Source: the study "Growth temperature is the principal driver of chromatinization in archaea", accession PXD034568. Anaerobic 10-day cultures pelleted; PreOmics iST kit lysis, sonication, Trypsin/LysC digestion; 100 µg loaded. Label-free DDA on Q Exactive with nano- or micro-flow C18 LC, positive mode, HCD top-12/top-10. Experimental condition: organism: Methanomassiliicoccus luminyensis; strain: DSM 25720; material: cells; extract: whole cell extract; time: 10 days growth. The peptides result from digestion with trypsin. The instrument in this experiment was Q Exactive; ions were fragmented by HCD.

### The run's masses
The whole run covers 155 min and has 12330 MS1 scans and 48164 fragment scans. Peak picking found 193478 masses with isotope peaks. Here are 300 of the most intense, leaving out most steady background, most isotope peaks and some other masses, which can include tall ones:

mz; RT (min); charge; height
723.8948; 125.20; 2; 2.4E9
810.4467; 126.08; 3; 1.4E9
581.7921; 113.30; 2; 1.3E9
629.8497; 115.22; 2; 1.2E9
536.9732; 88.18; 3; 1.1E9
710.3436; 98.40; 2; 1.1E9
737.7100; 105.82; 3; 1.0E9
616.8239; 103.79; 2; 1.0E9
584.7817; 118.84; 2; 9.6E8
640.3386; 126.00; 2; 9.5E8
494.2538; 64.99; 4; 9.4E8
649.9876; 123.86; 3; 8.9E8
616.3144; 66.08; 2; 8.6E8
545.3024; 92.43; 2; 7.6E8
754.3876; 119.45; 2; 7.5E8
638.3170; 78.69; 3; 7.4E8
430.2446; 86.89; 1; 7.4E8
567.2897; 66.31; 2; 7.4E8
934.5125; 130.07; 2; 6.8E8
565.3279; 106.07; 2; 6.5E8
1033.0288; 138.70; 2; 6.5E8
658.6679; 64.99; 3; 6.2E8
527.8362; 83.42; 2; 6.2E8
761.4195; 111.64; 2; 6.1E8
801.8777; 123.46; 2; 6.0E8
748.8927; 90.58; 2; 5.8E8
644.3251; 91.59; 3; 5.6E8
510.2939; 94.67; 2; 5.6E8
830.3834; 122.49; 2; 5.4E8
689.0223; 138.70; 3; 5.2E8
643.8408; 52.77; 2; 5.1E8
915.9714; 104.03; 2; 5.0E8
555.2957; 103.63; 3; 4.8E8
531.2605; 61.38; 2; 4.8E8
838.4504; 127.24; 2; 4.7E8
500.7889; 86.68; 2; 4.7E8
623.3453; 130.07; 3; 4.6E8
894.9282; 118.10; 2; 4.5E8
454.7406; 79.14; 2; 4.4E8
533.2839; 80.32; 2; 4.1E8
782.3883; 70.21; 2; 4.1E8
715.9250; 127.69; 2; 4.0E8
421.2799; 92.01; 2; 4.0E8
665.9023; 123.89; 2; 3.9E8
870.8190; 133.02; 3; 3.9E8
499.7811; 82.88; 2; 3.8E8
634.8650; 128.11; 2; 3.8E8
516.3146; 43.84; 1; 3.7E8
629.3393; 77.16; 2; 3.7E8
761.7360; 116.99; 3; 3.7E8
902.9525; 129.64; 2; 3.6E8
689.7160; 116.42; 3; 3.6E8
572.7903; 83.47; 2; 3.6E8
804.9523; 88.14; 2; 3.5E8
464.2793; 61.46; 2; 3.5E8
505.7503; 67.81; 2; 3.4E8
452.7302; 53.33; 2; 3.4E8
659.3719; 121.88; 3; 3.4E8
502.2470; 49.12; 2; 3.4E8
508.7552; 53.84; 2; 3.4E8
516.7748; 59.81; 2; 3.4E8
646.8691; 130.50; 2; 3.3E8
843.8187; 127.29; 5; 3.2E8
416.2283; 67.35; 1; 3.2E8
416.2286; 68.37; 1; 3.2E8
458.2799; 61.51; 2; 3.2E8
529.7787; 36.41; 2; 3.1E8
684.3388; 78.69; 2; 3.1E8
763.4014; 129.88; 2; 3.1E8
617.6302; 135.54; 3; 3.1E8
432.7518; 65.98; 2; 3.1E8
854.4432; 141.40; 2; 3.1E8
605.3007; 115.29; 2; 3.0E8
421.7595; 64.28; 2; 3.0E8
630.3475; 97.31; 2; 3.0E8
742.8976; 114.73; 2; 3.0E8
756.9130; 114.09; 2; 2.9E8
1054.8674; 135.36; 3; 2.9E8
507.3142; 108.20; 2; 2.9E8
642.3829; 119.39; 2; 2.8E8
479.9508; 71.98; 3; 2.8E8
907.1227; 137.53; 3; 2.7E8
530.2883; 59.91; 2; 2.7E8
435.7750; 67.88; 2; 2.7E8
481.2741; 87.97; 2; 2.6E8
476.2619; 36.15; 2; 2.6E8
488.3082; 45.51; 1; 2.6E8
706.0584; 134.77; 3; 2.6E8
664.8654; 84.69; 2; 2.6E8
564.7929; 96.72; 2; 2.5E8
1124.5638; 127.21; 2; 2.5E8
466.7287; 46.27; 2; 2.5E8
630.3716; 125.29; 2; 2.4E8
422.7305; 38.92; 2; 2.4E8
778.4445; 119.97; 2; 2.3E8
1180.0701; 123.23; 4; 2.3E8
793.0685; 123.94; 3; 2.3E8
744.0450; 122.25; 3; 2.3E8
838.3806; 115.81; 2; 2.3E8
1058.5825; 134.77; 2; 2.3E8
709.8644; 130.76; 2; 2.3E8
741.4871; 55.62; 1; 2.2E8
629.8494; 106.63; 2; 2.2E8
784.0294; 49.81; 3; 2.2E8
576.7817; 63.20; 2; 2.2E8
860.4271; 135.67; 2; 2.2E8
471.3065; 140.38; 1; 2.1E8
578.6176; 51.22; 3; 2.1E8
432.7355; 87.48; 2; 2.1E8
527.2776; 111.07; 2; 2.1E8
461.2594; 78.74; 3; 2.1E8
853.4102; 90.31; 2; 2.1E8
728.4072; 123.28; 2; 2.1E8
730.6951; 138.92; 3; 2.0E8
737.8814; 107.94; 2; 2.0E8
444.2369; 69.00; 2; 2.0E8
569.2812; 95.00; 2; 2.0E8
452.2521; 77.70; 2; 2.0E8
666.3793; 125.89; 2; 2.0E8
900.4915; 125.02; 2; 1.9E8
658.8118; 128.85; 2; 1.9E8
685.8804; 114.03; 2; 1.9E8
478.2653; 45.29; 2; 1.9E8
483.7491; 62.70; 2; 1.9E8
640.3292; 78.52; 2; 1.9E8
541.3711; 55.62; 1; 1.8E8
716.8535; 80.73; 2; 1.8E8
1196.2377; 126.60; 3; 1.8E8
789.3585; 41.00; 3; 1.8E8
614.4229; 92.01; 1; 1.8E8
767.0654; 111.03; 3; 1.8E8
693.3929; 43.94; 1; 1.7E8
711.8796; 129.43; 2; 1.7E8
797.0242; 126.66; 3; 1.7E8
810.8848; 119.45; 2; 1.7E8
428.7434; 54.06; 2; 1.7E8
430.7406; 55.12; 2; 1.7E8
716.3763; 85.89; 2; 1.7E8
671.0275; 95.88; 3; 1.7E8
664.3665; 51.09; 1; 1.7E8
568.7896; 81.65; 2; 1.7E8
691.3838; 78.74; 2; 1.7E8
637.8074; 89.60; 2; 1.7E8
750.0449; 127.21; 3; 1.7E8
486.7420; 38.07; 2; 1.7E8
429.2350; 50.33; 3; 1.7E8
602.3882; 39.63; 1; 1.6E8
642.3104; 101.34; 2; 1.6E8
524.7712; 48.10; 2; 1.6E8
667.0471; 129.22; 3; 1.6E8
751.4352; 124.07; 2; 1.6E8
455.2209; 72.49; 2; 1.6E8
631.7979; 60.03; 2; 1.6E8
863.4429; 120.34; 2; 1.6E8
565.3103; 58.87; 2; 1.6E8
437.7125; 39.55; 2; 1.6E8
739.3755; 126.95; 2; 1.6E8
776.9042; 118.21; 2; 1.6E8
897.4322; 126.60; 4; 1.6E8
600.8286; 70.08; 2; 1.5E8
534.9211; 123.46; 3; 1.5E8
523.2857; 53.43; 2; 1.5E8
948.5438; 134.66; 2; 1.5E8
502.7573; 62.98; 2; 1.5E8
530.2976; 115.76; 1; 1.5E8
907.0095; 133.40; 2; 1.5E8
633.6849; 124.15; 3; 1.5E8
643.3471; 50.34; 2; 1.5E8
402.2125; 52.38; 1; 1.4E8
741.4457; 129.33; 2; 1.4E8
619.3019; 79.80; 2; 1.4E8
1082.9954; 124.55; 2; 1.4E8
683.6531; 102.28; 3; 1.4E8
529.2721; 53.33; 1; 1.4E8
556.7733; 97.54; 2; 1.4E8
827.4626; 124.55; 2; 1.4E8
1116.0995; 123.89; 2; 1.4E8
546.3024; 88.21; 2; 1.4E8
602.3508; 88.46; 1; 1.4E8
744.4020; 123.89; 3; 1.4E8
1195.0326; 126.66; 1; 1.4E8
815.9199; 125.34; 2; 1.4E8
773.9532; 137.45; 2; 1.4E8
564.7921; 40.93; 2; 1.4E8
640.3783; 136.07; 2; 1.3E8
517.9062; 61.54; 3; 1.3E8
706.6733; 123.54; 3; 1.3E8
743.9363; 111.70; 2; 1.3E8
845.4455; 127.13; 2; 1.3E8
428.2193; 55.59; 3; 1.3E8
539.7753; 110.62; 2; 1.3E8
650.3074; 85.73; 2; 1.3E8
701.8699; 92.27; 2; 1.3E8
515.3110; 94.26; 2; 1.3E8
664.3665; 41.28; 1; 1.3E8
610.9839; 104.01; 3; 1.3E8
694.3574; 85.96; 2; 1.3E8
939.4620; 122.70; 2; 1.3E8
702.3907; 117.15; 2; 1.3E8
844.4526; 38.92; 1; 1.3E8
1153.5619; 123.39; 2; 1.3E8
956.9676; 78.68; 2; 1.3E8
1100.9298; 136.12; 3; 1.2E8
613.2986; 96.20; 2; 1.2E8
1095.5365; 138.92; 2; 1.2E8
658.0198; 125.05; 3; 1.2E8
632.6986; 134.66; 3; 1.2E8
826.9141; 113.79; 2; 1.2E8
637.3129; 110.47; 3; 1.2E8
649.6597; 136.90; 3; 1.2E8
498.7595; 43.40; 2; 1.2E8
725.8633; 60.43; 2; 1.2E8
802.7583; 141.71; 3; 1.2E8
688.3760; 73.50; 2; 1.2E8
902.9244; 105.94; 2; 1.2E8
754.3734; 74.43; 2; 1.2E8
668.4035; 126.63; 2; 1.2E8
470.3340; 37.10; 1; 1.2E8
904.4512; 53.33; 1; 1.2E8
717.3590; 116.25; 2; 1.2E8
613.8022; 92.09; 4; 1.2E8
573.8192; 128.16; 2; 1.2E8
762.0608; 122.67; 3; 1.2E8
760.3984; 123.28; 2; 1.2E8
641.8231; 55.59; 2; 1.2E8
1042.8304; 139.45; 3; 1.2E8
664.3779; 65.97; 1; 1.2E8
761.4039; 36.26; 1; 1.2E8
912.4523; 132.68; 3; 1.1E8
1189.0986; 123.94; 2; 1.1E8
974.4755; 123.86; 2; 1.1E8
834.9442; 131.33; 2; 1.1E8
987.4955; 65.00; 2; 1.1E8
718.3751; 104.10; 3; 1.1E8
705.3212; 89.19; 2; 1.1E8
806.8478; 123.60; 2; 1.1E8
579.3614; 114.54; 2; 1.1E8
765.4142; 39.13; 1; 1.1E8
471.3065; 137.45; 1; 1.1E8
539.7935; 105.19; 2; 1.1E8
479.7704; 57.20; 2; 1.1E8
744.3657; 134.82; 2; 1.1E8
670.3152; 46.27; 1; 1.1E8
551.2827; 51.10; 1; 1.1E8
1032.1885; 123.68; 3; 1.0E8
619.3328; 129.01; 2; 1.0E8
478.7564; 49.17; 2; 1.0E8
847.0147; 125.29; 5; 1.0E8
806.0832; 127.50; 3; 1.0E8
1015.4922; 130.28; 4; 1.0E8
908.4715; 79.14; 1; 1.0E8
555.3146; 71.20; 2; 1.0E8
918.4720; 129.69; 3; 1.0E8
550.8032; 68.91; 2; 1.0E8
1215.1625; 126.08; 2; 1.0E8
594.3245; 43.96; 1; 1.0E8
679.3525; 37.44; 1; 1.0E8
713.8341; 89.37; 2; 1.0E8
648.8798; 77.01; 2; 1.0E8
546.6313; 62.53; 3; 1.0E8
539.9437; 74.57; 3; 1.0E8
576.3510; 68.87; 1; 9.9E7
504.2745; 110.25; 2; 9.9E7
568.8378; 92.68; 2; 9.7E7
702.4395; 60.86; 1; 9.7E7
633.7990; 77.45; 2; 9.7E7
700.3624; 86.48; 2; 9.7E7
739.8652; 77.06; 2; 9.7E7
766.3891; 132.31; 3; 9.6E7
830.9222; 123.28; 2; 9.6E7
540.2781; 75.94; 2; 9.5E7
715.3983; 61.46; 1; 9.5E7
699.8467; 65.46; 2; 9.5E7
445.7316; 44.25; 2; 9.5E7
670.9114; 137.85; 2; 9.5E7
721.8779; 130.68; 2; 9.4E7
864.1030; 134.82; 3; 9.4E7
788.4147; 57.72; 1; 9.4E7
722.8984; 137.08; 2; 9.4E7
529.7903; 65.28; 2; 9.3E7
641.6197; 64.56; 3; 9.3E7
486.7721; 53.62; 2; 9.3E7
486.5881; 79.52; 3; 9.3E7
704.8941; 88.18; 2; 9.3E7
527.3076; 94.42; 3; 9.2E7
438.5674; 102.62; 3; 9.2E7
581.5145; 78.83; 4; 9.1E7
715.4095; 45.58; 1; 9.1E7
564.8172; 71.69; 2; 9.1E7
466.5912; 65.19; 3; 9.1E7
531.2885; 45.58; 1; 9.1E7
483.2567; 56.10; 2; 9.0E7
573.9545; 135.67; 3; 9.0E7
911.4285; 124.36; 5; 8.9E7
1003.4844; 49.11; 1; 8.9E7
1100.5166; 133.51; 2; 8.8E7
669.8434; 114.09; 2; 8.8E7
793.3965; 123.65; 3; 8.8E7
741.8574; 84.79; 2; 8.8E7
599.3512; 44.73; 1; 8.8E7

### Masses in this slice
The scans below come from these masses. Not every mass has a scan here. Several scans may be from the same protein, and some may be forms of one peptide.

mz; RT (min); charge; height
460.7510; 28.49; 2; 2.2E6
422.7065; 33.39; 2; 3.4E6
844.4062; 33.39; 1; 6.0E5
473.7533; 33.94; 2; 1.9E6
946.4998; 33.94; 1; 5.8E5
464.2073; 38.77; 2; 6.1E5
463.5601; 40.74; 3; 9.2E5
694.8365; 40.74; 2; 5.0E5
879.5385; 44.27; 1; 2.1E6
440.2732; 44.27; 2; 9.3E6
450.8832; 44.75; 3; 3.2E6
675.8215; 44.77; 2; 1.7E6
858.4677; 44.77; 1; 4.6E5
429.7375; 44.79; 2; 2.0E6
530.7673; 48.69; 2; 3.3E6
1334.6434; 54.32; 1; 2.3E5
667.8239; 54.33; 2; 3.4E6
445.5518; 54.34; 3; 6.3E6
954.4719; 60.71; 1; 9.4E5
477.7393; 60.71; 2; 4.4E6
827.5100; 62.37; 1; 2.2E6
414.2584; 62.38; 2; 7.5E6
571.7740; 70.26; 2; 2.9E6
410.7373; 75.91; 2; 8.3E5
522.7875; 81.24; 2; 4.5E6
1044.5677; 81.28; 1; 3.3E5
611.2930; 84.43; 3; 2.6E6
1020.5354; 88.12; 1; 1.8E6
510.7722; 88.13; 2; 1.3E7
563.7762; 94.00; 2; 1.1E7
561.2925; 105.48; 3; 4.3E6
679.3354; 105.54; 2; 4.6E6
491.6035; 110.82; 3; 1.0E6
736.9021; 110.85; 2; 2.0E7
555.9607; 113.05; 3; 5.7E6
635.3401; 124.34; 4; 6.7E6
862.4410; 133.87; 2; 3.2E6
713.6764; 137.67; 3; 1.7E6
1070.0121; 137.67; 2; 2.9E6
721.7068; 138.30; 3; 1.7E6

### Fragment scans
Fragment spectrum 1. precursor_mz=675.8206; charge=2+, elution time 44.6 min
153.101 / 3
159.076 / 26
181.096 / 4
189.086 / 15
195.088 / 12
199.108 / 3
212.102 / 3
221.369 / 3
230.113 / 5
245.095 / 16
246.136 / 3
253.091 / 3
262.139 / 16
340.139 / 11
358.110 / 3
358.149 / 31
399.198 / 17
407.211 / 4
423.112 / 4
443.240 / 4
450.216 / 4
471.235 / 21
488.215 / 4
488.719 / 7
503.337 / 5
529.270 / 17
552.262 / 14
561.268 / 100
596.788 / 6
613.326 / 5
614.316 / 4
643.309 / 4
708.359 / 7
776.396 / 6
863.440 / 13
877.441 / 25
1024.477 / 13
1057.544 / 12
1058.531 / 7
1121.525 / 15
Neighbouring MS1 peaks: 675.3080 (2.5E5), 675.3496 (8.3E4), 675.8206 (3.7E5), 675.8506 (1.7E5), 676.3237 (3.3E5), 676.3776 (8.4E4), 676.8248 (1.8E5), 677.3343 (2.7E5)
Interpretation: TGAPM[+15.9949]TYTIHDK
Probability: 99%
Next best: none found
Peak identities: y9++ (561.268), b2+ (159.076), y7+ (877.441), y9-CH4SO++ (529.270), y3+ (399.198), y2+ (262.139), internal-PM[+15.9949] (245.095), y9+ (1121.525), y9-H2O++ (552.262), y8+ (1024.477), y6+ (776.396), y10++ (596.788), b3+ (230.113), y5+ (613.326), internal-HD (253.091), b3-H2O+ (212.102)

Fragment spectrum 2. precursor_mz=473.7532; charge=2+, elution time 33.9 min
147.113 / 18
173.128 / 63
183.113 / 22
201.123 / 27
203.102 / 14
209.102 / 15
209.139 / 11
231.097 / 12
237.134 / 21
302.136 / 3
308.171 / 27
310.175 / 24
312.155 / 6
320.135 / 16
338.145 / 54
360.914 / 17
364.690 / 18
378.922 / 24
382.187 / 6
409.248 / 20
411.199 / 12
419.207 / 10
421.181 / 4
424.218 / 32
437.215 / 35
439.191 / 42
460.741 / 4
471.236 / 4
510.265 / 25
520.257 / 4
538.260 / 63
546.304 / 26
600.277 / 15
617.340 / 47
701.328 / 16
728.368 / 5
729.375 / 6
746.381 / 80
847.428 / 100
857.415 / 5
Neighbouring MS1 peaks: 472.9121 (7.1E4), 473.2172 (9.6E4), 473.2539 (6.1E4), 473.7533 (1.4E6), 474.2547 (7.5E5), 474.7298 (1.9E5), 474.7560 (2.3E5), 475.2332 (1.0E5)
Interpretation: VTEAHVYK
Probability: 99%
Next best: none found
Peak identities: y7+ (847.428), y6+ (746.381), b5+ (538.260), a2+ (173.128), internal-EAH (338.145), y5+ (617.340), internal-TEAH (439.191), internal-EAHV (437.215), y7++ (424.218), internal-AHV (308.171), b2+ (201.123), y4+ (546.304), a5+ (510.265), y2+ (310.175), b2-H2O+ (183.113), internal-HV (237.134), y3+ (409.248), y1+ (147.113), y6-H2O++ (364.690), internal-EAH-H2O (320.135), internal-AH (209.102), internal-TE-CO (203.102), internal-TE (231.097), internal-HV-CO (209.139), b3-H2O+ (312.155), y6-H2O+ (728.368), internal-AHVY (471.236), internal-TEA (302.136)

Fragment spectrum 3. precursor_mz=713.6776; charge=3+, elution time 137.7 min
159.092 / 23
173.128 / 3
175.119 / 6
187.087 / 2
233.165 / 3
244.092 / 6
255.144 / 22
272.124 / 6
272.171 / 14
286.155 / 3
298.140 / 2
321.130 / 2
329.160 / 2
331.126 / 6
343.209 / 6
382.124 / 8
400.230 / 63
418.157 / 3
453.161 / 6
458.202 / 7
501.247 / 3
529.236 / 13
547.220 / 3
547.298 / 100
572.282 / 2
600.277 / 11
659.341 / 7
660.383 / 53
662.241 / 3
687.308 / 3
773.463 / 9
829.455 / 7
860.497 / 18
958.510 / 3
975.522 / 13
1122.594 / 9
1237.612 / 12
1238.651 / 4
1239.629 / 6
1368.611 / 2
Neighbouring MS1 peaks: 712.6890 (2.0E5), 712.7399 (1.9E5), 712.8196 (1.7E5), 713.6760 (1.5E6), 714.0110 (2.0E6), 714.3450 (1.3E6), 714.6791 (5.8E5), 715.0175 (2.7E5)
Interpretation: GDVWAASSQDFDSLLFGAPR
Probability: 99%
Next best: none found
Peak identities: y5+ (547.298), y4+ (400.230), y6+ (660.383), immonium W (159.092), y2-NH3+ (255.144), y8+ (860.497), y2+ (272.171), b5+ (529.236), y9+ (975.522), y11+ (1237.612), b6+ (600.277), y10+ (1122.594), y7+ (773.463), b4+ (458.202), y1+ (175.119), b3+ (272.124), y3+ (343.209), internal-SQD (331.126), internal-QD (244.092), internal-SSQD (418.157), b7+ (687.308), internal-VW (286.155), a5+ (501.247), internal-WAA (329.160), a6+ (572.282)

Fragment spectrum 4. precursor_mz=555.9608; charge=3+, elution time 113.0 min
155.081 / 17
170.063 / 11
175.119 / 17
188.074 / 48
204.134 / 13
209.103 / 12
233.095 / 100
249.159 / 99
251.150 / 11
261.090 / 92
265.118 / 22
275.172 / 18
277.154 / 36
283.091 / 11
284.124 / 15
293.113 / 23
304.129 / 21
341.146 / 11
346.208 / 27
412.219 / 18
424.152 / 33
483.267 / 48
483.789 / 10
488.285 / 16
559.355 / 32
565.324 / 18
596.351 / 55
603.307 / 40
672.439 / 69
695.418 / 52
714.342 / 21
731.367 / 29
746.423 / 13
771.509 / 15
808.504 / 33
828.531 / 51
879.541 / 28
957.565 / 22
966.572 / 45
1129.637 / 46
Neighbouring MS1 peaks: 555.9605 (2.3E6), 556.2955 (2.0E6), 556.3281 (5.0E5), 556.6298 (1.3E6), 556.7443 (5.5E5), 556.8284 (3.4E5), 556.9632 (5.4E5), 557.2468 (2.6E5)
Interpretation: MEYIYSALVLHAAGK
Probability: 99%
Next best: none found
Peak identities: a2+ (233.095), internal-YI-CO (249.159), b2+ (261.090), y6+ (596.351), y7+ (695.418), y5+ (483.267), y11+ (1129.637), y10+ (966.572), internal-YI (277.154), b3+ (424.152), y8+ (808.504), y9+ (879.541), y4+ (346.208), internal-EY (293.113), internal-EY-CO (265.118), y3+ (275.172), y11++ (565.324), y2+ (204.134), internal-HA (209.103), internal-LH (251.150), y10++ (483.789)

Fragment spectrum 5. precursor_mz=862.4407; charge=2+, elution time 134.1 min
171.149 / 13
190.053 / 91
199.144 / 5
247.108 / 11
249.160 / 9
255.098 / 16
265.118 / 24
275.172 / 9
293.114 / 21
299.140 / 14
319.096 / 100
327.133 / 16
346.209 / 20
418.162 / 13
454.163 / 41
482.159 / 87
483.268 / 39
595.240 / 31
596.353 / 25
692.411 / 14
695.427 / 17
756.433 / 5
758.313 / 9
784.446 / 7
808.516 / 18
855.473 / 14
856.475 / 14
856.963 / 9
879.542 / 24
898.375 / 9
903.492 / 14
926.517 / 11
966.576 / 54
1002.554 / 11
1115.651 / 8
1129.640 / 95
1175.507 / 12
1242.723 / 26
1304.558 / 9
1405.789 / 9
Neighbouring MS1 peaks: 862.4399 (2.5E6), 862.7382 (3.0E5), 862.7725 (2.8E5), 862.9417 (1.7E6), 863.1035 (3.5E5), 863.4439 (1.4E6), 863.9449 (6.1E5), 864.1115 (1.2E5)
Against scan 4, this peptide measures about 58.01 Da heavier. Shared peaks include that scan's y3+, y4+, y5+, y6+, y7+, y9+, y10+ and y11+. Shifted by that mass: scan 4's b2+ to 319.096, b3+ to 482.159.
Interpretation: [+42.0106]-M[+15.9949]EYIYSALVLHAAGK
Probability: 99%
Next best: none found
Peak identities: b2+ (319.096), y11+ (1129.640), b1+ (190.053), b3+ (482.159), y10+ (966.576), a3+ (454.163), y5+ (483.268), b4+ (595.240), y12+ (1242.723), y6+ (596.353), y9+ (879.542), internal-EY-CO (265.118), internal-EY (293.114), y4+ (346.209), y7+ (695.427), b2-CH4SO+ (255.098), b3-CH4SO+ (418.162), b5+ (758.313), b7-H2O+ (898.375), y3+ (275.172), y13+ (1405.789)

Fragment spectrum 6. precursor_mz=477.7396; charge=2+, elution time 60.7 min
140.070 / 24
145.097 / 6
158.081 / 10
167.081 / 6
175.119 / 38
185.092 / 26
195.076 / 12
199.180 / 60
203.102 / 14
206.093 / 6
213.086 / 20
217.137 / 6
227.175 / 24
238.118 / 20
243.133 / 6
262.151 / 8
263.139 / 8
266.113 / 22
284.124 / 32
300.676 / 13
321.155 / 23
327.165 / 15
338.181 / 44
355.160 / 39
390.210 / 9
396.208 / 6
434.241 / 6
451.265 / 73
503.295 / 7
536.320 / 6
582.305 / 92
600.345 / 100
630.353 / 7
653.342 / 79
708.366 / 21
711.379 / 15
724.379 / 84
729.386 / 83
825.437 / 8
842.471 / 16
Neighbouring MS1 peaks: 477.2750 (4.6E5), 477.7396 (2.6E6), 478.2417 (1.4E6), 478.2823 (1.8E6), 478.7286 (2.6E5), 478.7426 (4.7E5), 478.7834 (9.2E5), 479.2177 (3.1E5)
Interpretation: ETAAMIYR
Probability: 99%
Next best: none found
Peak identities: y4+ (582.305), y6+ (724.379), y5+ (653.342), y3+ (451.265), y2+ (338.181), b4-H2O+ (355.160), y1+ (175.119), b3-H2O+ (284.124), y2-NH3+ (321.155), b2-H2O+ (213.086), a2+ (203.102), y3-NH3+ (434.241)

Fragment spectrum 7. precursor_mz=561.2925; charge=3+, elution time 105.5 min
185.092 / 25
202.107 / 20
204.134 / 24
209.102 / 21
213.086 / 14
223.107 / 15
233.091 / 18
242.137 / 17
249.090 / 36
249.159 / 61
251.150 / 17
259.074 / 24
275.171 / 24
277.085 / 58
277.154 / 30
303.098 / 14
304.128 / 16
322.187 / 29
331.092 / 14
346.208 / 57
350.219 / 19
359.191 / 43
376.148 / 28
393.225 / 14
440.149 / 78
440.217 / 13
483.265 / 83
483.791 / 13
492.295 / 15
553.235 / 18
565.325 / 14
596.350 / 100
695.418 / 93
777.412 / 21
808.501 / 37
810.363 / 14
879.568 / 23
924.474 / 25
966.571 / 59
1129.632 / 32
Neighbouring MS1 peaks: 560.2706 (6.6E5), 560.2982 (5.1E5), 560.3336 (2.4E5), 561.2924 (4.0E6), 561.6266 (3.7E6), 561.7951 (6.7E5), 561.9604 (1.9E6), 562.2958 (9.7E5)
Against scan 4, the neutral mass is about 16.00 Da heavier. The peaks in common include that scan's y5+, y6+, y7+, y8+, y10+, y10++, y11+ and y11++. Shifted by that mass: that scan's b2+ to 277.085, b3+ to 440.149.
Interpretation: M[+15.9949]EYIYSALVLHAAGK
Probability: 99%
Next best: none found
Peak identities: y6+ (596.350), y7+ (695.418), y5+ (483.265), b3+ (440.149), internal-YI-CO (249.159), y10+ (966.571), b2+ (277.085), y4+ (346.208), y8+ (808.501), a2+ (249.090), y11+ (1129.632), internal-YI (277.154), internal-LHA (322.187), b3-CH4SO+ (376.148), y2+ (204.134), b2-H2O+ (259.074), y3+ (275.171), internal-HA (209.102), internal-VLH (350.219), b4+ (553.235), y5++ (242.137), internal-LH (251.150), internal-LHAA (393.225), b7-CH4SO+ (810.363), b2-CH4SO+ (213.086), y11++ (565.325), y10++ (483.791), internal-YIY (440.217)

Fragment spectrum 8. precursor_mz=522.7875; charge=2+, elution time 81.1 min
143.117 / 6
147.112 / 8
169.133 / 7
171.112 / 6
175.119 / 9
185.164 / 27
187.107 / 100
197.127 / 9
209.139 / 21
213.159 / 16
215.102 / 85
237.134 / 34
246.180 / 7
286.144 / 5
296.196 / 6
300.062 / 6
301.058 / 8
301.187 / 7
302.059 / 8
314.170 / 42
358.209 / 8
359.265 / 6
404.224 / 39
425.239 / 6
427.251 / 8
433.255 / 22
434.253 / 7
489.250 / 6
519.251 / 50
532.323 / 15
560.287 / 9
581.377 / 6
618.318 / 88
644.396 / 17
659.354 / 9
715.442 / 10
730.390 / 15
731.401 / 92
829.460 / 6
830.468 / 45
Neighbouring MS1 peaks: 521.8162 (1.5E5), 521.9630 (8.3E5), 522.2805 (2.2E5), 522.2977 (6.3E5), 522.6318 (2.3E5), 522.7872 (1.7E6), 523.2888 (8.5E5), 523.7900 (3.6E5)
Interpretation: DVVLVDTAGR
Probability: 99%
Next best: none found
Peak identities: a2+ (187.107), y7+ (731.401), y6+ (618.318), b2+ (215.102), y5+ (519.251), y8+ (830.468), b3+ (314.170), y4+ (404.224), internal-VL-CO (185.164), internal-VL (213.159), y1+ (175.119), b4+ (427.251)

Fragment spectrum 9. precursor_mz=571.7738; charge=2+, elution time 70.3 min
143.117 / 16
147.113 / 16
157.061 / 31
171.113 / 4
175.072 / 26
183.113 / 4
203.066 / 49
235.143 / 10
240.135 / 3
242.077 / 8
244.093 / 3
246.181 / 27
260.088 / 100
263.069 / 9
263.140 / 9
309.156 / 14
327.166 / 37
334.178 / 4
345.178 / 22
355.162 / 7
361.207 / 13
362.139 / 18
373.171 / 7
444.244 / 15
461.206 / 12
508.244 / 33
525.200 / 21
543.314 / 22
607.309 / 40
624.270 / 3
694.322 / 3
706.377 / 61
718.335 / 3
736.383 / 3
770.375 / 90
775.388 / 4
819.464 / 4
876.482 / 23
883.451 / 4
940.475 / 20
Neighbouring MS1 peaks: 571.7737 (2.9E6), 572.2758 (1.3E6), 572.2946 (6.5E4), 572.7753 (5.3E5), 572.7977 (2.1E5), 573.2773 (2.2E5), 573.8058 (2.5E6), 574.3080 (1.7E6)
Interpretation: SDGLYVM[+15.9949]DVK
Probability: 99%
Next best: none found
Peak identities: b3+ (260.088), y6+ (770.375), y6-CH4SO+ (706.377), b2+ (203.066), y5+ (607.309), y4+ (508.244), y2+ (246.181), a2+ (175.072), y8-CH4SO+ (876.482), a4+ (345.178), y5-CH4SO+ (543.314), internal-YVM[+15.9949]D (525.200), y8+ (940.475), internal-VM[+15.9949]D (362.139), internal-GL-CO (143.117), y1+ (147.113), y4-CH4SO+ (444.244), y3+ (361.207), internal-VM[+15.9949]DV (461.206), internal-YV-CO (235.143), internal-YV (263.140), internal-M[+15.9949]D (263.069), b3-H2O+ (242.077), b4-H2O+ (355.162), b4+ (373.171), internal-GL (171.113), y7-CH4SO+ (819.464), internal-GLY (334.178), y7+ (883.451), b7-CH4SO+ (718.335)

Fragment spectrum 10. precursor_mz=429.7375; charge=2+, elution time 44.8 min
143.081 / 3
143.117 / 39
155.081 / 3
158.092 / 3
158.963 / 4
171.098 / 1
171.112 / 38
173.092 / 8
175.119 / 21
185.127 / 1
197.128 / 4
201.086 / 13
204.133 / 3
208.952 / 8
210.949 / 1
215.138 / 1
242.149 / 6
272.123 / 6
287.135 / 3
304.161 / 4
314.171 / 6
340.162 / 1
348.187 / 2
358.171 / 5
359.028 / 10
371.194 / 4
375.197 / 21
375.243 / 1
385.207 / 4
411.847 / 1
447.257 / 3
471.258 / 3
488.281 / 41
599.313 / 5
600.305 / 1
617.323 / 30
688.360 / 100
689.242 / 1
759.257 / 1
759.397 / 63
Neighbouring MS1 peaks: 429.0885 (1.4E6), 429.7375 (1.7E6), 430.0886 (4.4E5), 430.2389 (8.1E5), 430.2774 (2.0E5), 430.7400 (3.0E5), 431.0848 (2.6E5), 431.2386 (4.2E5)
Interpretation: VAAEIAER
Probability: 99%
Next best: none found
Peak identities: y6+ (688.360), y7+ (759.397), y4+ (488.281), a2+ (143.117), b2+ (171.112), y5+ (617.323), y1+ (175.119), y3+ (375.197), internal-AE (201.086), internal-AE-CO (173.092), internal-AAE (272.123), internal-AEI (314.171), b3+ (242.149), y5-H2O+ (599.313), y3-NH3+ (358.171), internal-AAEI (385.207), y2+ (304.161), b4+ (371.194), internal-AA (143.081), y2-NH3+ (287.135), y1-NH3+ (158.092), y4-NH3+ (471.258), internal-IA (185.127)

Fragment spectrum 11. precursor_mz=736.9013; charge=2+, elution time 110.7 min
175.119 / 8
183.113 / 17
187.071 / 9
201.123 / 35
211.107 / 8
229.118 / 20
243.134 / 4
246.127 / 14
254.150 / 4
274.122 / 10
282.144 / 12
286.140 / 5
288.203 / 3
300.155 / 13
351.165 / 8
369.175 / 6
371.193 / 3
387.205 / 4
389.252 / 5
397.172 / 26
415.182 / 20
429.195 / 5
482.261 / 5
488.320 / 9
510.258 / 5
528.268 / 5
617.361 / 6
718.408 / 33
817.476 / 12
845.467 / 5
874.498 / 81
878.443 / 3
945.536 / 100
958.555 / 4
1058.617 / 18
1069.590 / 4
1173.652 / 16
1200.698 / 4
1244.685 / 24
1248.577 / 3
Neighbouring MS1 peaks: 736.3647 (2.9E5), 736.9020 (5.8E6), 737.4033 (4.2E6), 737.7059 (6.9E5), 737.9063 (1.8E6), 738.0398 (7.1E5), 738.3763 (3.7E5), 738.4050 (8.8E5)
Interpretation: EVADIAGVTEVTIR
Probability: 99%
Next best: none found
Peak identities: y9+ (945.536), y8+ (874.498), a2+ (201.123), y6+ (718.408), b4-H2O+ (397.172), y12+ (1244.685), b4+ (415.182), b2+ (229.118), y10+ (1058.617), y11+ (1173.652), b3+ (300.155), b3-H2O+ (282.144), y7+ (817.476), y4+ (488.320), internal-AD (187.071), b2-H2O+ (211.107), y1+ (175.119), y5+ (617.361), internal-VAD (286.140), b5-H2O+ (510.258), y3+ (389.252), b5+ (528.268), y2+ (288.203), internal-ADIA (371.193)

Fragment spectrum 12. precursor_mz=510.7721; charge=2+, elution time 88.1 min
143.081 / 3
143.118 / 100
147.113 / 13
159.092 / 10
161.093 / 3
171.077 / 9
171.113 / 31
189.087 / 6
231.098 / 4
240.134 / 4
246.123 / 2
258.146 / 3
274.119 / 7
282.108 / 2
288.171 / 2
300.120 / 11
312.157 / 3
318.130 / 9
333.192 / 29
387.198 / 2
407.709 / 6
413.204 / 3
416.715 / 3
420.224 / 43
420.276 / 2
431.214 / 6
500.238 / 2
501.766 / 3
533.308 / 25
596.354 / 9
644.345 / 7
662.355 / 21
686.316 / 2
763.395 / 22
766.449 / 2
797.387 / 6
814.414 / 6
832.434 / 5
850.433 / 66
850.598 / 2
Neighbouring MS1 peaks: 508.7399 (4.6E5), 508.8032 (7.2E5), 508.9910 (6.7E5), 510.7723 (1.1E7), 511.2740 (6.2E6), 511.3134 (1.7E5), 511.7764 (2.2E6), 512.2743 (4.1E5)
Interpretation: GLSTEISWK
Probability: 99%
Next best: none found
Peak identities: a2+ (143.118), y7+ (850.433), y3+ (420.224), b2+ (171.113), y2+ (333.192), y4+ (533.308), y6+ (763.395), y5+ (662.355), y1+ (147.113), internal-STE-H2O (300.120), immonium W (159.092), internal-STE (318.130), internal-ST-H2O (171.077), internal-SW (274.119), y5-H2O+ (644.345), internal-ST (189.087), internal-LSTE (431.214), b3-H2O+ (240.134), internal-TE (231.098), internal-ST-CO (161.093), y7-H2O++ (416.715), b3+ (258.146), prec-H2O++ (501.766), internal-SW-CO (246.123)

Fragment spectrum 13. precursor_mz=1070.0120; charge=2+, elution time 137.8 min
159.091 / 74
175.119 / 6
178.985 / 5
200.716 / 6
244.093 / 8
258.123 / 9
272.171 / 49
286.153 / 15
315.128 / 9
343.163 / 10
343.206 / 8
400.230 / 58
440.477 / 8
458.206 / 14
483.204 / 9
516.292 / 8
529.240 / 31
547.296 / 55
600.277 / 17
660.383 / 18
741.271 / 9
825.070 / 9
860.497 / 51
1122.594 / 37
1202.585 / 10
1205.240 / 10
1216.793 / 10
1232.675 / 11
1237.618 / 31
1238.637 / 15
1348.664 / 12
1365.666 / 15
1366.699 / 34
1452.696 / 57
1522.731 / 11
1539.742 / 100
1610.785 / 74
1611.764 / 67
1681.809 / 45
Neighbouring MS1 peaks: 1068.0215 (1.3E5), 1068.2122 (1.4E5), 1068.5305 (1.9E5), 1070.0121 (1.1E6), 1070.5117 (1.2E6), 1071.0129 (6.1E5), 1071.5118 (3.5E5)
Same neutral mass as scan 3, at another charge and at about the same time. Recurring here: that scan's y2+, y3+, y4+, y5+, y6+, y8+, y10+ and y11+.
Interpretation: GDVWAASSQDFDSLLFGAPR
Probability: 99%
Next best: none found
Peak identities: y14+ (1539.742), immonium W (159.091), y15+ (1610.785), y4+ (400.230), y13+ (1452.696), y5+ (547.296), y8+ (860.497), y2+ (272.171), y16+ (1681.809), y10+ (1122.594), b5+ (529.240), y11+ (1237.618), y6+ (660.383), b6+ (600.277), internal-VW (286.153), y12+ (1365.666), b4+ (458.206), y12-NH3+ (1348.664), y14-NH3+ (1522.731), internal-WA (258.123), y3+ (343.206), internal-QD (244.093), y1+ (175.119)

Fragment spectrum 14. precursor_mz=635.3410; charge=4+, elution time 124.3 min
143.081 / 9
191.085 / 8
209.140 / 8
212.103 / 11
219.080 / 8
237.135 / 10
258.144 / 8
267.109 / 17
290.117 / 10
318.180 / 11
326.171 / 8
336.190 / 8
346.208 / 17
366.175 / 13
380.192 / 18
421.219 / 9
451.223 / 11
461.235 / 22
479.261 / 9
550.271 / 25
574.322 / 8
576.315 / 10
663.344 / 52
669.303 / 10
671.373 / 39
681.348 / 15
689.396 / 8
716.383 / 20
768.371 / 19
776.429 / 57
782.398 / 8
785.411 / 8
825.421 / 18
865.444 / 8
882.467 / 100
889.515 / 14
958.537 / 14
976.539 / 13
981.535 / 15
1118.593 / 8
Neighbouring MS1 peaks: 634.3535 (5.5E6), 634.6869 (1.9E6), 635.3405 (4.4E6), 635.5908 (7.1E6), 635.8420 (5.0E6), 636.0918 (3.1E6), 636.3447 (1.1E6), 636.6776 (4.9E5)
Interpretation: none found

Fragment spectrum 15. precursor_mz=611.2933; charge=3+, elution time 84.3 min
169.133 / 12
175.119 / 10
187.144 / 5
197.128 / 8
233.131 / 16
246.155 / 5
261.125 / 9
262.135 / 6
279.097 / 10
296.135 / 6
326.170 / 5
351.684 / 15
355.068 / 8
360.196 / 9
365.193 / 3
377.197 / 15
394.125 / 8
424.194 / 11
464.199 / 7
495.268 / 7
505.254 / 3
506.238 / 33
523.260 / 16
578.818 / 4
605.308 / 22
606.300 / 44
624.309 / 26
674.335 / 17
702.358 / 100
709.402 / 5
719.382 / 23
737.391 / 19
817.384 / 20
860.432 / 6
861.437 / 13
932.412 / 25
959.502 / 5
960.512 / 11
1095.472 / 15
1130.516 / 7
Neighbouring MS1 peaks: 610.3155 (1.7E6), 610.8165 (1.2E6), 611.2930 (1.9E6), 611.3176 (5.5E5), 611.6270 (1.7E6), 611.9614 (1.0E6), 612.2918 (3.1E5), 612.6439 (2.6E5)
Interpretation: EEVARELGMDPEDLTK
Probability: 60%
Next best: none found
Peak identities: y6+ (702.358), y5+ (605.308), y7+ (817.384), y6++ (351.684)

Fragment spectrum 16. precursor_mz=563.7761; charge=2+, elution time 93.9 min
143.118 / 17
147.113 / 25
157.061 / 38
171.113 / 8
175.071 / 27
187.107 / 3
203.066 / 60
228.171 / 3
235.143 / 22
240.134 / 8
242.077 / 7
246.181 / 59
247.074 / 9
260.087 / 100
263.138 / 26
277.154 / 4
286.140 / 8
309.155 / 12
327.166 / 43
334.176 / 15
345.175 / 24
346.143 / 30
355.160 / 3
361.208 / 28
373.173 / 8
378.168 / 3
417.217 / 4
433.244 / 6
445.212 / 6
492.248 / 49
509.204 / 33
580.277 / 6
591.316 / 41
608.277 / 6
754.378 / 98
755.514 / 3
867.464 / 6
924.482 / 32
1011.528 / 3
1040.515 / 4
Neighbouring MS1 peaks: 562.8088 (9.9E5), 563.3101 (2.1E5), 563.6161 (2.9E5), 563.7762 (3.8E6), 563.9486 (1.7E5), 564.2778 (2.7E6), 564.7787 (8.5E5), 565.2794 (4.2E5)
Relative to scan 9, the neutral mass is about 16.00 Da lighter. Recurring here: scan 9's b2+, b3+, b4+, y1+, y2+ and y3+. Moved by the same mass: scan 9's y4+ to 492.248, y5+ to 591.316, y6+ to 754.378, y7+ to 867.464, y8+ to 924.482.
Interpretation: SDGLYVMDVK
Probability: 99%
Next best: none found
Peak identities: b3+ (260.087), y6+ (754.378), b2+ (203.066), y2+ (246.181), y4+ (492.248), y5+ (591.316), internal-YVMD (509.204), y8+ (924.482), internal-VMD (346.143), y3+ (361.208), a2+ (175.071), internal-YV (263.138), y1+ (147.113), a4+ (345.175), internal-YV-CO (235.143), internal-GL-CO (143.118), internal-GLY (334.176), internal-MD (247.074), internal-DGL (286.140), internal-GL (171.113), b4+ (373.173), b3-H2O+ (242.077), y7+ (867.464), internal-VMDV (445.212), internal-GLYV (433.244), internal-LY (277.154), b4-H2O+ (355.160), y2-H2O+ (228.171)

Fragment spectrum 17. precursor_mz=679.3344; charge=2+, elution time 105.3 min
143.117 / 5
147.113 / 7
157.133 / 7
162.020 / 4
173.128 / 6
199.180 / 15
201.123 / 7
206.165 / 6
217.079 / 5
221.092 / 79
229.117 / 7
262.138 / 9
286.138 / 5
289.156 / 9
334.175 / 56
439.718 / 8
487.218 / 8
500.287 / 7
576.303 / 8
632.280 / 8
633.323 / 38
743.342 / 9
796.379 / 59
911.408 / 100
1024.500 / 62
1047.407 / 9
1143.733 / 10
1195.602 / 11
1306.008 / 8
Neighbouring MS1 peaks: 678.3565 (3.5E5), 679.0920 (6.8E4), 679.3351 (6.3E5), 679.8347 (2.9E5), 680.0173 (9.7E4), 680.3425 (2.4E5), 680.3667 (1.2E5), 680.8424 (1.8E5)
Interpretation: YGLIDYGNSLDK
Probability: 99%
Next best: none found
Peak identities: y8+ (911.408), b2+ (221.092), y9+ (1024.500), y7+ (796.379), b3+ (334.175), y6+ (633.323), y2+ (262.138), y5+ (576.303), internal-SL (201.123), y1+ (147.113), internal-ID (229.117), internal-SL-CO (173.128)

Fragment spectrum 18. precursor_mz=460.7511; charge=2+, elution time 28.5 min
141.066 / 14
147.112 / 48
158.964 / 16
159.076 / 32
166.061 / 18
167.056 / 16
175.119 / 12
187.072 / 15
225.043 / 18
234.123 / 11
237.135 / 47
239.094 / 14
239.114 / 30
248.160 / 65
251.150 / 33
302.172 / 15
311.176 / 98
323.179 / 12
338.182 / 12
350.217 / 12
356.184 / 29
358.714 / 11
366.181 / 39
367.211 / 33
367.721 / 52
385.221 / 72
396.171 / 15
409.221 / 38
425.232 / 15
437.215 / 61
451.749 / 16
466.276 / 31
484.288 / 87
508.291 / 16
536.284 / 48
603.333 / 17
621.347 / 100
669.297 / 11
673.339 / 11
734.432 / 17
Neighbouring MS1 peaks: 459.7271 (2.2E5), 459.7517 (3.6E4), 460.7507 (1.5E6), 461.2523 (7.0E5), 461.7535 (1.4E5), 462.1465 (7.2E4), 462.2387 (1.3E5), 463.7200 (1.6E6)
Interpretation: ADLHVHTK
Probability: 99%
Next best: none found
Peak identities: y5+ (621.347), y5++ (311.176), y4+ (484.288), y3+ (385.221), y2+ (248.160), b4+ (437.215), y6++ (367.721), y1+ (147.112), b5+ (536.284), internal-HV (237.135), a4+ (409.221), y3-H2O+ (367.211), internal-LH (251.150), a2+ (159.076), y4-H2O+ (466.276), internal-HT (239.114), y6+ (734.432), y5-H2O+ (603.333), prec-H2O++ (451.749), a5+ (508.291), b2+ (187.072), y7++ (425.232), y5-H2O++ (302.172), internal-VHT (338.182), internal-LHV (350.217), b6+ (673.339), y6-H2O++ (358.714)

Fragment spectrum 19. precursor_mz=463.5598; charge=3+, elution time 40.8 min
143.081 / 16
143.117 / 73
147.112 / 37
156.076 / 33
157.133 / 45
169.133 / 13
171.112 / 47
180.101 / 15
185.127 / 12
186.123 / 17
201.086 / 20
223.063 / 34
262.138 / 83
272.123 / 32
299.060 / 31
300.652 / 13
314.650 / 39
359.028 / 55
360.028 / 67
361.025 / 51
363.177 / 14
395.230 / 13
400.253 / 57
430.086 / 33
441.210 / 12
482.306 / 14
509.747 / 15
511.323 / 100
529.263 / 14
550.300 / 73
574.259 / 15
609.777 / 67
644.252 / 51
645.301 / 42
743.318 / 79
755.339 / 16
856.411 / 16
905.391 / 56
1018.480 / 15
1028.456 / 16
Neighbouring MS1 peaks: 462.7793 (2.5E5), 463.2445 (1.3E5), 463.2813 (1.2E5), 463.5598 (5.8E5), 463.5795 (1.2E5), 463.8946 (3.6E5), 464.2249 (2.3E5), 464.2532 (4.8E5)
Compared with scan 10, this peptide measures about 530.20 Da heavier. Shared peaks include that scan's b2+. Shifted by that mass: that scan's y3+ to 905.391 (y8+ here), y4+ to 1018.480 (y9+ here).
Interpretation: VAAEIAERN[+0.9840]GDDK
Probability: 90%
Next best: none found
Peak identities: y2+ (262.138), a2+ (143.117), y11++ (609.777), y8+ (905.391), b2+ (171.112), y12++ (645.301), y1+ (147.112), internal-AAE (272.123), y9++ (509.747), y9+ (1018.480), y10++ (574.259)

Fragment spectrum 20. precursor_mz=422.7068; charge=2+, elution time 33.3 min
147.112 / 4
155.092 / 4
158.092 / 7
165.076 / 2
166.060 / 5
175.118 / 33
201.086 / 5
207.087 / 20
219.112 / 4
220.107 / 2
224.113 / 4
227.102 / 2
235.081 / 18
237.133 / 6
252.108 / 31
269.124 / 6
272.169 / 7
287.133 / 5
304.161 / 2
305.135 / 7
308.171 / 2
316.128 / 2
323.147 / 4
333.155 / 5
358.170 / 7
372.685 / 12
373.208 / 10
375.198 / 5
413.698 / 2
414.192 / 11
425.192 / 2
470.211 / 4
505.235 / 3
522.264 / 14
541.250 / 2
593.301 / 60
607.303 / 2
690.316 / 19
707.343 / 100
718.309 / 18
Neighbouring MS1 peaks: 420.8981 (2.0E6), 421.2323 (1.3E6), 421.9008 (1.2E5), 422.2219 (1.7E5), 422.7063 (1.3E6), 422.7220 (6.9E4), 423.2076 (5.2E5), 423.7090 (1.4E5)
Interpretation: HNAFAER
Probability: 99%
Next best: none found
Peak identities: y6+ (707.343), y5+ (593.301), y1+ (175.118), b2+ (252.108), y6-NH3+ (690.316), b2-NH3+ (235.081), y4+ (522.264), prec-NH3++ (414.192), y1-NH3+ (158.092), b3-H2O+ (305.135), y3-NH3+ (358.170), internal-NAF (333.155), y3+ (375.198), y2-NH3+ (287.133), internal-AE (201.086), internal-AF (219.112), a2+ (224.113), b4+ (470.211), b3+ (323.147), y4-NH3+ (505.235), prec-H2O++ (413.698), y2+ (304.161), b5+ (541.250)

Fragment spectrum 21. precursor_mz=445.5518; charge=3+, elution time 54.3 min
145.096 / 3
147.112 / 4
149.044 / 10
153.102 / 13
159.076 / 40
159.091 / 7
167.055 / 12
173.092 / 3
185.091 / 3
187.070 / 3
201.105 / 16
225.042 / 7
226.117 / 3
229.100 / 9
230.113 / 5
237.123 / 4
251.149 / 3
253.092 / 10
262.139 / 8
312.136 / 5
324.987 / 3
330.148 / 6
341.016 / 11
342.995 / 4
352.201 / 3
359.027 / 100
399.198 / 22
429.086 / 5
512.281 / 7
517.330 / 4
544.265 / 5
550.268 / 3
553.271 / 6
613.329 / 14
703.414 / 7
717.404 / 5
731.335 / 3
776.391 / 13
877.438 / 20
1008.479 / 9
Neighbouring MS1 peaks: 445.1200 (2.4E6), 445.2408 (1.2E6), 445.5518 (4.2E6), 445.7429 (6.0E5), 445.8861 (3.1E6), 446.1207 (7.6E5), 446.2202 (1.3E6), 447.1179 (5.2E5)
Compared with scan 1, the neutral mass is about 15.99 Da lighter. Shared peaks include scan 1's b2+, b3+, y2+, y3+, y5+, y6+ and y7+. Shifted by that mass, divided by the ion's charge: scan 1's y8+ to 1008.479, y9++ to 553.271.
Interpretation: TGAPMTYTIHDK
Probability: 99%
Next best: none found
Peak identities: b2+ (159.076), y3+ (399.198), y7+ (877.438), y5+ (613.329), y6+ (776.391), y8+ (1008.479), y2+ (262.139), y4+ (512.281), y9++ (553.271), internal-PMT (330.148), y9-H2O++ (544.265), b3+ (230.113), internal-PMT-H2O (312.136), y1+ (147.112), internal-GAP (226.117)

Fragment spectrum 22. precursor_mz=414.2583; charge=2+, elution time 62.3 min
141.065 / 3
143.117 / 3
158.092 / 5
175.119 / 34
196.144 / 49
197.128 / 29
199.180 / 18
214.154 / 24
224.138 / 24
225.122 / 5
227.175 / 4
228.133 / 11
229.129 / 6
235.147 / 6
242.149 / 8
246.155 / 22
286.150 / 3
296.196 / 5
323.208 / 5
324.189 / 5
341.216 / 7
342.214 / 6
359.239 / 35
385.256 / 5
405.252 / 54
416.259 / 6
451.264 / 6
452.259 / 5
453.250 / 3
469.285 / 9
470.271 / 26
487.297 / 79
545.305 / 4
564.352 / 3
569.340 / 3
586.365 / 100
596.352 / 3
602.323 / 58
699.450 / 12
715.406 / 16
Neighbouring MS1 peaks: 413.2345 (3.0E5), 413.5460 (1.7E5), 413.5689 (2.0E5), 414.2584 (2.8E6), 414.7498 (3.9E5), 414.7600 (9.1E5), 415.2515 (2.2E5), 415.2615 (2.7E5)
Interpretation: QLVQIAR
Probability: 99%
Next best: none found
Peak identities: y5+ (586.365), y4+ (487.297), prec-H2O++ (405.252), y3+ (359.239), y1+ (175.119), y4-NH3+ (470.271), b2-H2O+ (224.138), a2+ (214.154), y2+ (246.155), y6+ (699.450), internal-VQ (228.133), y4-H2O+ (469.285), b2+ (242.149), b3+ (341.216), y2-NH3+ (229.129), b4-H2O+ (451.264), y3-NH3+ (342.214), y1-NH3+ (158.092), b3-NH3+ (324.189), b2-NH3+ (225.122), b3-H2O+ (323.208), y5-NH3+ (569.340), b5-H2O+ (564.352)

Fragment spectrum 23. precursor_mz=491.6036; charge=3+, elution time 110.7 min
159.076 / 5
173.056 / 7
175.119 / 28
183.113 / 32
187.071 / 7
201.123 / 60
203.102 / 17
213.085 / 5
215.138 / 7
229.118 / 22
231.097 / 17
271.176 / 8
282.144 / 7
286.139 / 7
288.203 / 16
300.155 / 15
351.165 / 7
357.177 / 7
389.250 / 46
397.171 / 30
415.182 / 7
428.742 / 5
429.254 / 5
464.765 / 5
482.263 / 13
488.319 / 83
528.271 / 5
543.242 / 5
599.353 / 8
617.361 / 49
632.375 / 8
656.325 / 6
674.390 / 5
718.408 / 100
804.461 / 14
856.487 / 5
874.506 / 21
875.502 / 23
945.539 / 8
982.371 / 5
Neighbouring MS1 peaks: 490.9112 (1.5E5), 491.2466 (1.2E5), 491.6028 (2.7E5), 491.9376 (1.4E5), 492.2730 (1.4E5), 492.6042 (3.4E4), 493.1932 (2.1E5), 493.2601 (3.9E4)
The same neutral mass as scan 11, at another charge and at about the same time. Recurring here: that scan's y1+, y2+, y3+, y4+, y5+, y6+, y8+ and y9+.
Interpretation: EVADIAGVTEVTIR
Probability: 99%
Next best: none found
Peak identities: y6+ (718.408), y4+ (488.319), a2+ (201.123), y5+ (617.361), y3+ (389.250), b4-H2O+ (397.171), y1+ (175.119), y8+ isotope (875.502), b2+ (229.118), y8+ (874.506), internal-TE (231.097), internal-TE-CO (203.102), y2+ (288.203), b3+ (300.155), y9+ (945.539), y2-NH3+ (271.176), y5-H2O+ (599.353), internal-DIAG (357.177), b4+ (415.182), internal-VAD (286.139), b3-H2O+ (282.144), internal-TI (215.138), internal-AD (187.071), b7+ (656.325), y8-H2O+ (856.487), internal-AD-CO (159.076), internal-TE-H2O (213.085), b5+ (528.271)

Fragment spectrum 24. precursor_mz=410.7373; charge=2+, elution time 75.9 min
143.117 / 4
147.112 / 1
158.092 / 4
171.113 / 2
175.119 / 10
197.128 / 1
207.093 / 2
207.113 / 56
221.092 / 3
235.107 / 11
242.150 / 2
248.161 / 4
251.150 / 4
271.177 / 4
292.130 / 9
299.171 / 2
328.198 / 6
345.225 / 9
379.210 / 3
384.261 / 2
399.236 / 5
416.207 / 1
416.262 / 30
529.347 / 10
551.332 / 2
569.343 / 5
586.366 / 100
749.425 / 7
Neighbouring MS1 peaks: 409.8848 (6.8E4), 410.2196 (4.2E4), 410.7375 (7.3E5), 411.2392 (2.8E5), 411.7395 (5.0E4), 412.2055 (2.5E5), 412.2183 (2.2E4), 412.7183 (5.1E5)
Interpretation: AYGLAGLR
Probability: 99%
Next best: none found
Peak identities: y6+ (586.366), a2+ (207.113), y4+ (416.262), b2+ (235.107), y1+ (175.119), y5+ (529.347), b3+ (292.130), y3+ (345.225), y7+ (749.425), y3-NH3+ (328.198), y4-NH3+ (399.236), y6-NH3+ (569.343), y2-NH3+ (271.177), internal-GL-CO (143.117), y1-NH3+ (158.092), internal-YG (221.092), internal-GLA (242.150), internal-GL (171.113), internal-GLAG (299.171)

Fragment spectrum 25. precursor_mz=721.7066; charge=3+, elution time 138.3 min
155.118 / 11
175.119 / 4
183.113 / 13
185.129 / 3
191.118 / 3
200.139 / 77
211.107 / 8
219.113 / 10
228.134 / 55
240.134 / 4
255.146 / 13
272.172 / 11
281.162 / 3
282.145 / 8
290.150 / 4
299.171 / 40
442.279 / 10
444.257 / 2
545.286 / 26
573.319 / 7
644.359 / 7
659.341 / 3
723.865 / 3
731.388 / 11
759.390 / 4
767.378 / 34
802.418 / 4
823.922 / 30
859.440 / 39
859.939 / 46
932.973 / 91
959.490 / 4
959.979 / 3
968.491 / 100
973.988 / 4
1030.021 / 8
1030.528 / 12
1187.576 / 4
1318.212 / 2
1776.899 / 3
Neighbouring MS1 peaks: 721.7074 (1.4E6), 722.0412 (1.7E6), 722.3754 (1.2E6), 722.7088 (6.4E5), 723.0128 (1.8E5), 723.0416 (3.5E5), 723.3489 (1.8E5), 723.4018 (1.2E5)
Interpretation: NLAFALSELDRMASAMGLPR
Probability: 99%
Next best: none found
Peak identities: y18++ (968.491), y17++ (932.973), a2+ (200.139), b2+ (228.134), y16++ isotope (859.939), b3+ (299.171), y16++ (859.440), y14++ (767.378), y15++ (823.922), y10++ (545.286), y2-NH3+ (255.146), y7+ (731.388), y2+ (272.172), y4+ (442.279), internal-AF (219.113), b3-NH3+ (282.145), b2-NH3+ (211.107), y6+ (644.359), y5+ (573.319), y8+ (802.418), y18-H2O++ (959.490), internal-AFA (290.150), y11-NH3+ (1187.576), y1+ (175.119), y13++ (723.865), y18-NH3++ (959.979), b3-H2O+ (281.162), internal-AF-CO (191.118), y12++ (659.341), internal-LA (185.129)

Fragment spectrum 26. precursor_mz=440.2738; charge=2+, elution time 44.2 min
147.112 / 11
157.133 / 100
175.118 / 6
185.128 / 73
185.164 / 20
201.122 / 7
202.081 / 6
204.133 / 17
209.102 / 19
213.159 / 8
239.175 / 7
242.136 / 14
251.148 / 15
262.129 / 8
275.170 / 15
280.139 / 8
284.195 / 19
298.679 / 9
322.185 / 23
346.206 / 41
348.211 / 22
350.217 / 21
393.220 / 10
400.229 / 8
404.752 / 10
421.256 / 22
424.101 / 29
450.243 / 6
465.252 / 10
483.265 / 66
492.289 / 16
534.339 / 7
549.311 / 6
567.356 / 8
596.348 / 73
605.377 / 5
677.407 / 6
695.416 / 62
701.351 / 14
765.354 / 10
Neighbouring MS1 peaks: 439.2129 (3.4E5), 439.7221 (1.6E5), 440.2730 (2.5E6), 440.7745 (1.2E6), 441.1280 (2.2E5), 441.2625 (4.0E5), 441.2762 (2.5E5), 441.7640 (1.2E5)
Against scan 4, the neutral mass is about 786.33 Da lighter. The peaks in common include that scan's y2+, y3+, y4+, y5+, y6+ and y7+.
Interpretation: ALVLHAAGK
Probability: 99%
Next best: none found
Peak identities: a2+ (157.133), b2+ (185.128), y6+ (596.348), y5+ (483.265), y7+ (695.416), y4+ (346.206), internal-LHA (322.185), internal-VLHA (421.256), y7++ (348.211), internal-VLH (350.217), internal-LV-CO (185.164), internal-HA (209.102), b3+ (284.195), y2+ (204.133), internal-LH (251.148), y3+ (275.170), y5++ (242.136), y1+ (147.112), y8++ (404.752), internal-LHAA (393.220), y6++ (298.679), internal-LV (213.159), internal-HAA (280.139), b5+ (534.339), b6+ (605.377)

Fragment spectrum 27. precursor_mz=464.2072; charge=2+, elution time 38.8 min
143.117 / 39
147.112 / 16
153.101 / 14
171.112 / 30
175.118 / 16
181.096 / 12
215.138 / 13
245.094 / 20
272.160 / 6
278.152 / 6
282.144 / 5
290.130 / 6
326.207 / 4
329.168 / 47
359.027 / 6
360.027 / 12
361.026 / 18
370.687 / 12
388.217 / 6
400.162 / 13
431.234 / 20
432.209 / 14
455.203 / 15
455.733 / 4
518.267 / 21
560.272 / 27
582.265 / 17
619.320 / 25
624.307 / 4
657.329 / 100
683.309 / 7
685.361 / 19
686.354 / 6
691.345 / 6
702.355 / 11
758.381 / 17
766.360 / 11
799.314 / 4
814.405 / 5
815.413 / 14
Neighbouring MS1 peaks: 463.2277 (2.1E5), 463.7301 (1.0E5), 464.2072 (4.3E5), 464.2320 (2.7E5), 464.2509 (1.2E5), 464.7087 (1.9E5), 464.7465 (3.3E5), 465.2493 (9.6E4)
Interpretation: unknown

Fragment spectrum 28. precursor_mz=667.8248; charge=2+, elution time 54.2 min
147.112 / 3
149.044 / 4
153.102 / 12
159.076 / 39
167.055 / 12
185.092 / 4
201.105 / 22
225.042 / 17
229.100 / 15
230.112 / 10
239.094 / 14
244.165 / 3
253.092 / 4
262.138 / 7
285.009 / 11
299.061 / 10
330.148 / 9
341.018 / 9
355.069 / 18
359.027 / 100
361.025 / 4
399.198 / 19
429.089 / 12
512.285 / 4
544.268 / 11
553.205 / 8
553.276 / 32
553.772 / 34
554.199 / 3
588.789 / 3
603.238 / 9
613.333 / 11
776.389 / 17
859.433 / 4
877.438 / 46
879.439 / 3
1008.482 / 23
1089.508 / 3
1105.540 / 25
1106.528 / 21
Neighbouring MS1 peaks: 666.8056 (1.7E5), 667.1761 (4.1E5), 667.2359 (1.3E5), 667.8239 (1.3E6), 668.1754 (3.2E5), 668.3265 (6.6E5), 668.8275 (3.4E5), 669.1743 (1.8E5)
Same neutral mass as scan 21, at another charge and at about the same time. The peaks in common include scan 21's y2+, y3+, y4+, y5+, y6+, y7+, y8+ and y9++.
Interpretation: TGAPMTYTIHDK
Probability: 99%
Next best: none found
Peak identities: y7+ (877.438), b2+ (159.076), y9++ (553.276), y9+ (1105.540), y8+ (1008.482), internal-PM-CO (201.105), y3+ (399.198), y6+ (776.389), internal-PM (229.100), y9-H2O++ (544.268), y5+ (613.333), b3+ (230.112), internal-PMT (330.148), y2+ (262.138), internal-HD (253.092), y4+ (512.285), y7-H2O+ (859.433), y1+ (147.112), y10++ (588.789)

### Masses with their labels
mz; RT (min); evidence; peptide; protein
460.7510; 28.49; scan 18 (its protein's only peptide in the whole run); ADLHVHTK; PHP domain protein (U5Q580) (rests on one peptide)
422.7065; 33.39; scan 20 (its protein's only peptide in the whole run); HNAFAER; mptA (rests on one peptide)
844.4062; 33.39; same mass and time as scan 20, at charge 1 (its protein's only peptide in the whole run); HNAFAER; mptA (rests on one peptide)
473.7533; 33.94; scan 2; VTEAHVYK; cdc6
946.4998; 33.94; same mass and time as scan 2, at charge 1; VTEAHVYK; cdc6
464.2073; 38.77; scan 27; unknown; -
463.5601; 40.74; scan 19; VAAEIAERN[+0.9840]GDDK; cdc6
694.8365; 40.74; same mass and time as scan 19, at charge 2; VAAEIAERN[+0.9840]GDDK; cdc6
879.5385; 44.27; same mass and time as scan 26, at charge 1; ALVLHAAGK; rpl12p
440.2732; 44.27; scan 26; ALVLHAAGK; rpl12p
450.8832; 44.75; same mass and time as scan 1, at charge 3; TGAPM[+15.9949]TYTIHDK; tfb
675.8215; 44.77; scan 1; TGAPM[+15.9949]TYTIHDK; tfb
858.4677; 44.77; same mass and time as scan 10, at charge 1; VAAEIAER; cdc6
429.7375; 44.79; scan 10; VAAEIAER; cdc6
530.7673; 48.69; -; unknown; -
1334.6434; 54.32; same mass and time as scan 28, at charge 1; TGAPMTYTIHDK; tfb
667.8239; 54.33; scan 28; TGAPMTYTIHDK; tfb
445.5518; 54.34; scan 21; TGAPMTYTIHDK; tfb
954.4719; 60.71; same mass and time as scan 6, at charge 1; ETAAMIYR; tfb
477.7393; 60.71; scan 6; ETAAMIYR; tfb
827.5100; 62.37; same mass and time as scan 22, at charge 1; QLVQIAR; AMP phosphorylase (R9TC71)
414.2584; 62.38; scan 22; QLVQIAR; AMP phosphorylase (R9TC71)
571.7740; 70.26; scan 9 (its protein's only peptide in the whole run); SDGLYVM[+15.9949]DVK; rps2P (rests on one peptide)
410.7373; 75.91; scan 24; AYGLAGLR; hisC
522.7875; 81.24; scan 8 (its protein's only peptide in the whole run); DVVLVDTAGR; ftsY (rests on one peptide)
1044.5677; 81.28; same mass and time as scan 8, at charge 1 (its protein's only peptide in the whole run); DVVLVDTAGR; ftsY (rests on one peptide)
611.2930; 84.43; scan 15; EEVARELGMDPEDLTK (uncertain); hisC, if the peptide is right
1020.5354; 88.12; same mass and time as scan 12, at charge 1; GLSTEISWK; tfb
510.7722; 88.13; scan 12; GLSTEISWK; tfb
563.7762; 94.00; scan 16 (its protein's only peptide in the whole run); SDGLYVMDVK; rps2P (rests on one peptide)
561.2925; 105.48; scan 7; M[+15.9949]EYIYSALVLHAAGK; rpl12p
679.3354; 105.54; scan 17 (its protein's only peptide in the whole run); YGLIDYGNSLDK; gatA (rests on one peptide)
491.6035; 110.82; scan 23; EVADIAGVTEVTIR; tfb
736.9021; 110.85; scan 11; EVADIAGVTEVTIR; tfb
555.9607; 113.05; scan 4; MEYIYSALVLHAAGK; rpl12p
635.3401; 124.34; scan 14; unknown; -
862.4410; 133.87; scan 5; [+42.0106]-M[+15.9949]EYIYSALVLHAAGK; rpl12p
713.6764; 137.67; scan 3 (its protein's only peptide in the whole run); GDVWAASSQDFDSLLFGAPR; fen (rests on one peptide)
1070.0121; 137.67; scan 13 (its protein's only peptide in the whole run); GDVWAASSQDFDSLLFGAPR; fen (rests on one peptide)
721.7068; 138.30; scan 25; NLAFALSELDRMASAMGLPR; tfb

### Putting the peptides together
- Scans 1, 6, 11, 12, 21, 23, 25 and 28: 5 peptides of Transcription initiation factor IIB (tfb, R9TBU2, Methanomassiliicoccus intestinalis). These scans cover residues 65-85, 121-140, 144-151 and 281-294 of its 310 residues.
- Scans 2, 10 and 19: 3 peptides of ORC1-type DNA replication protein (cdc6, R9T4F2, Methanomassiliicoccus intestinalis). These scans cover residues 265-285 of its 413 residues.
- Scans 4, 5, 7 and 26: 2 peptides of Large ribosomal subunit protein P1 (rpl12p, R9T4G7, Methanomassiliicoccus intestinalis). These scans cover residues 1-15 of its 102 residues.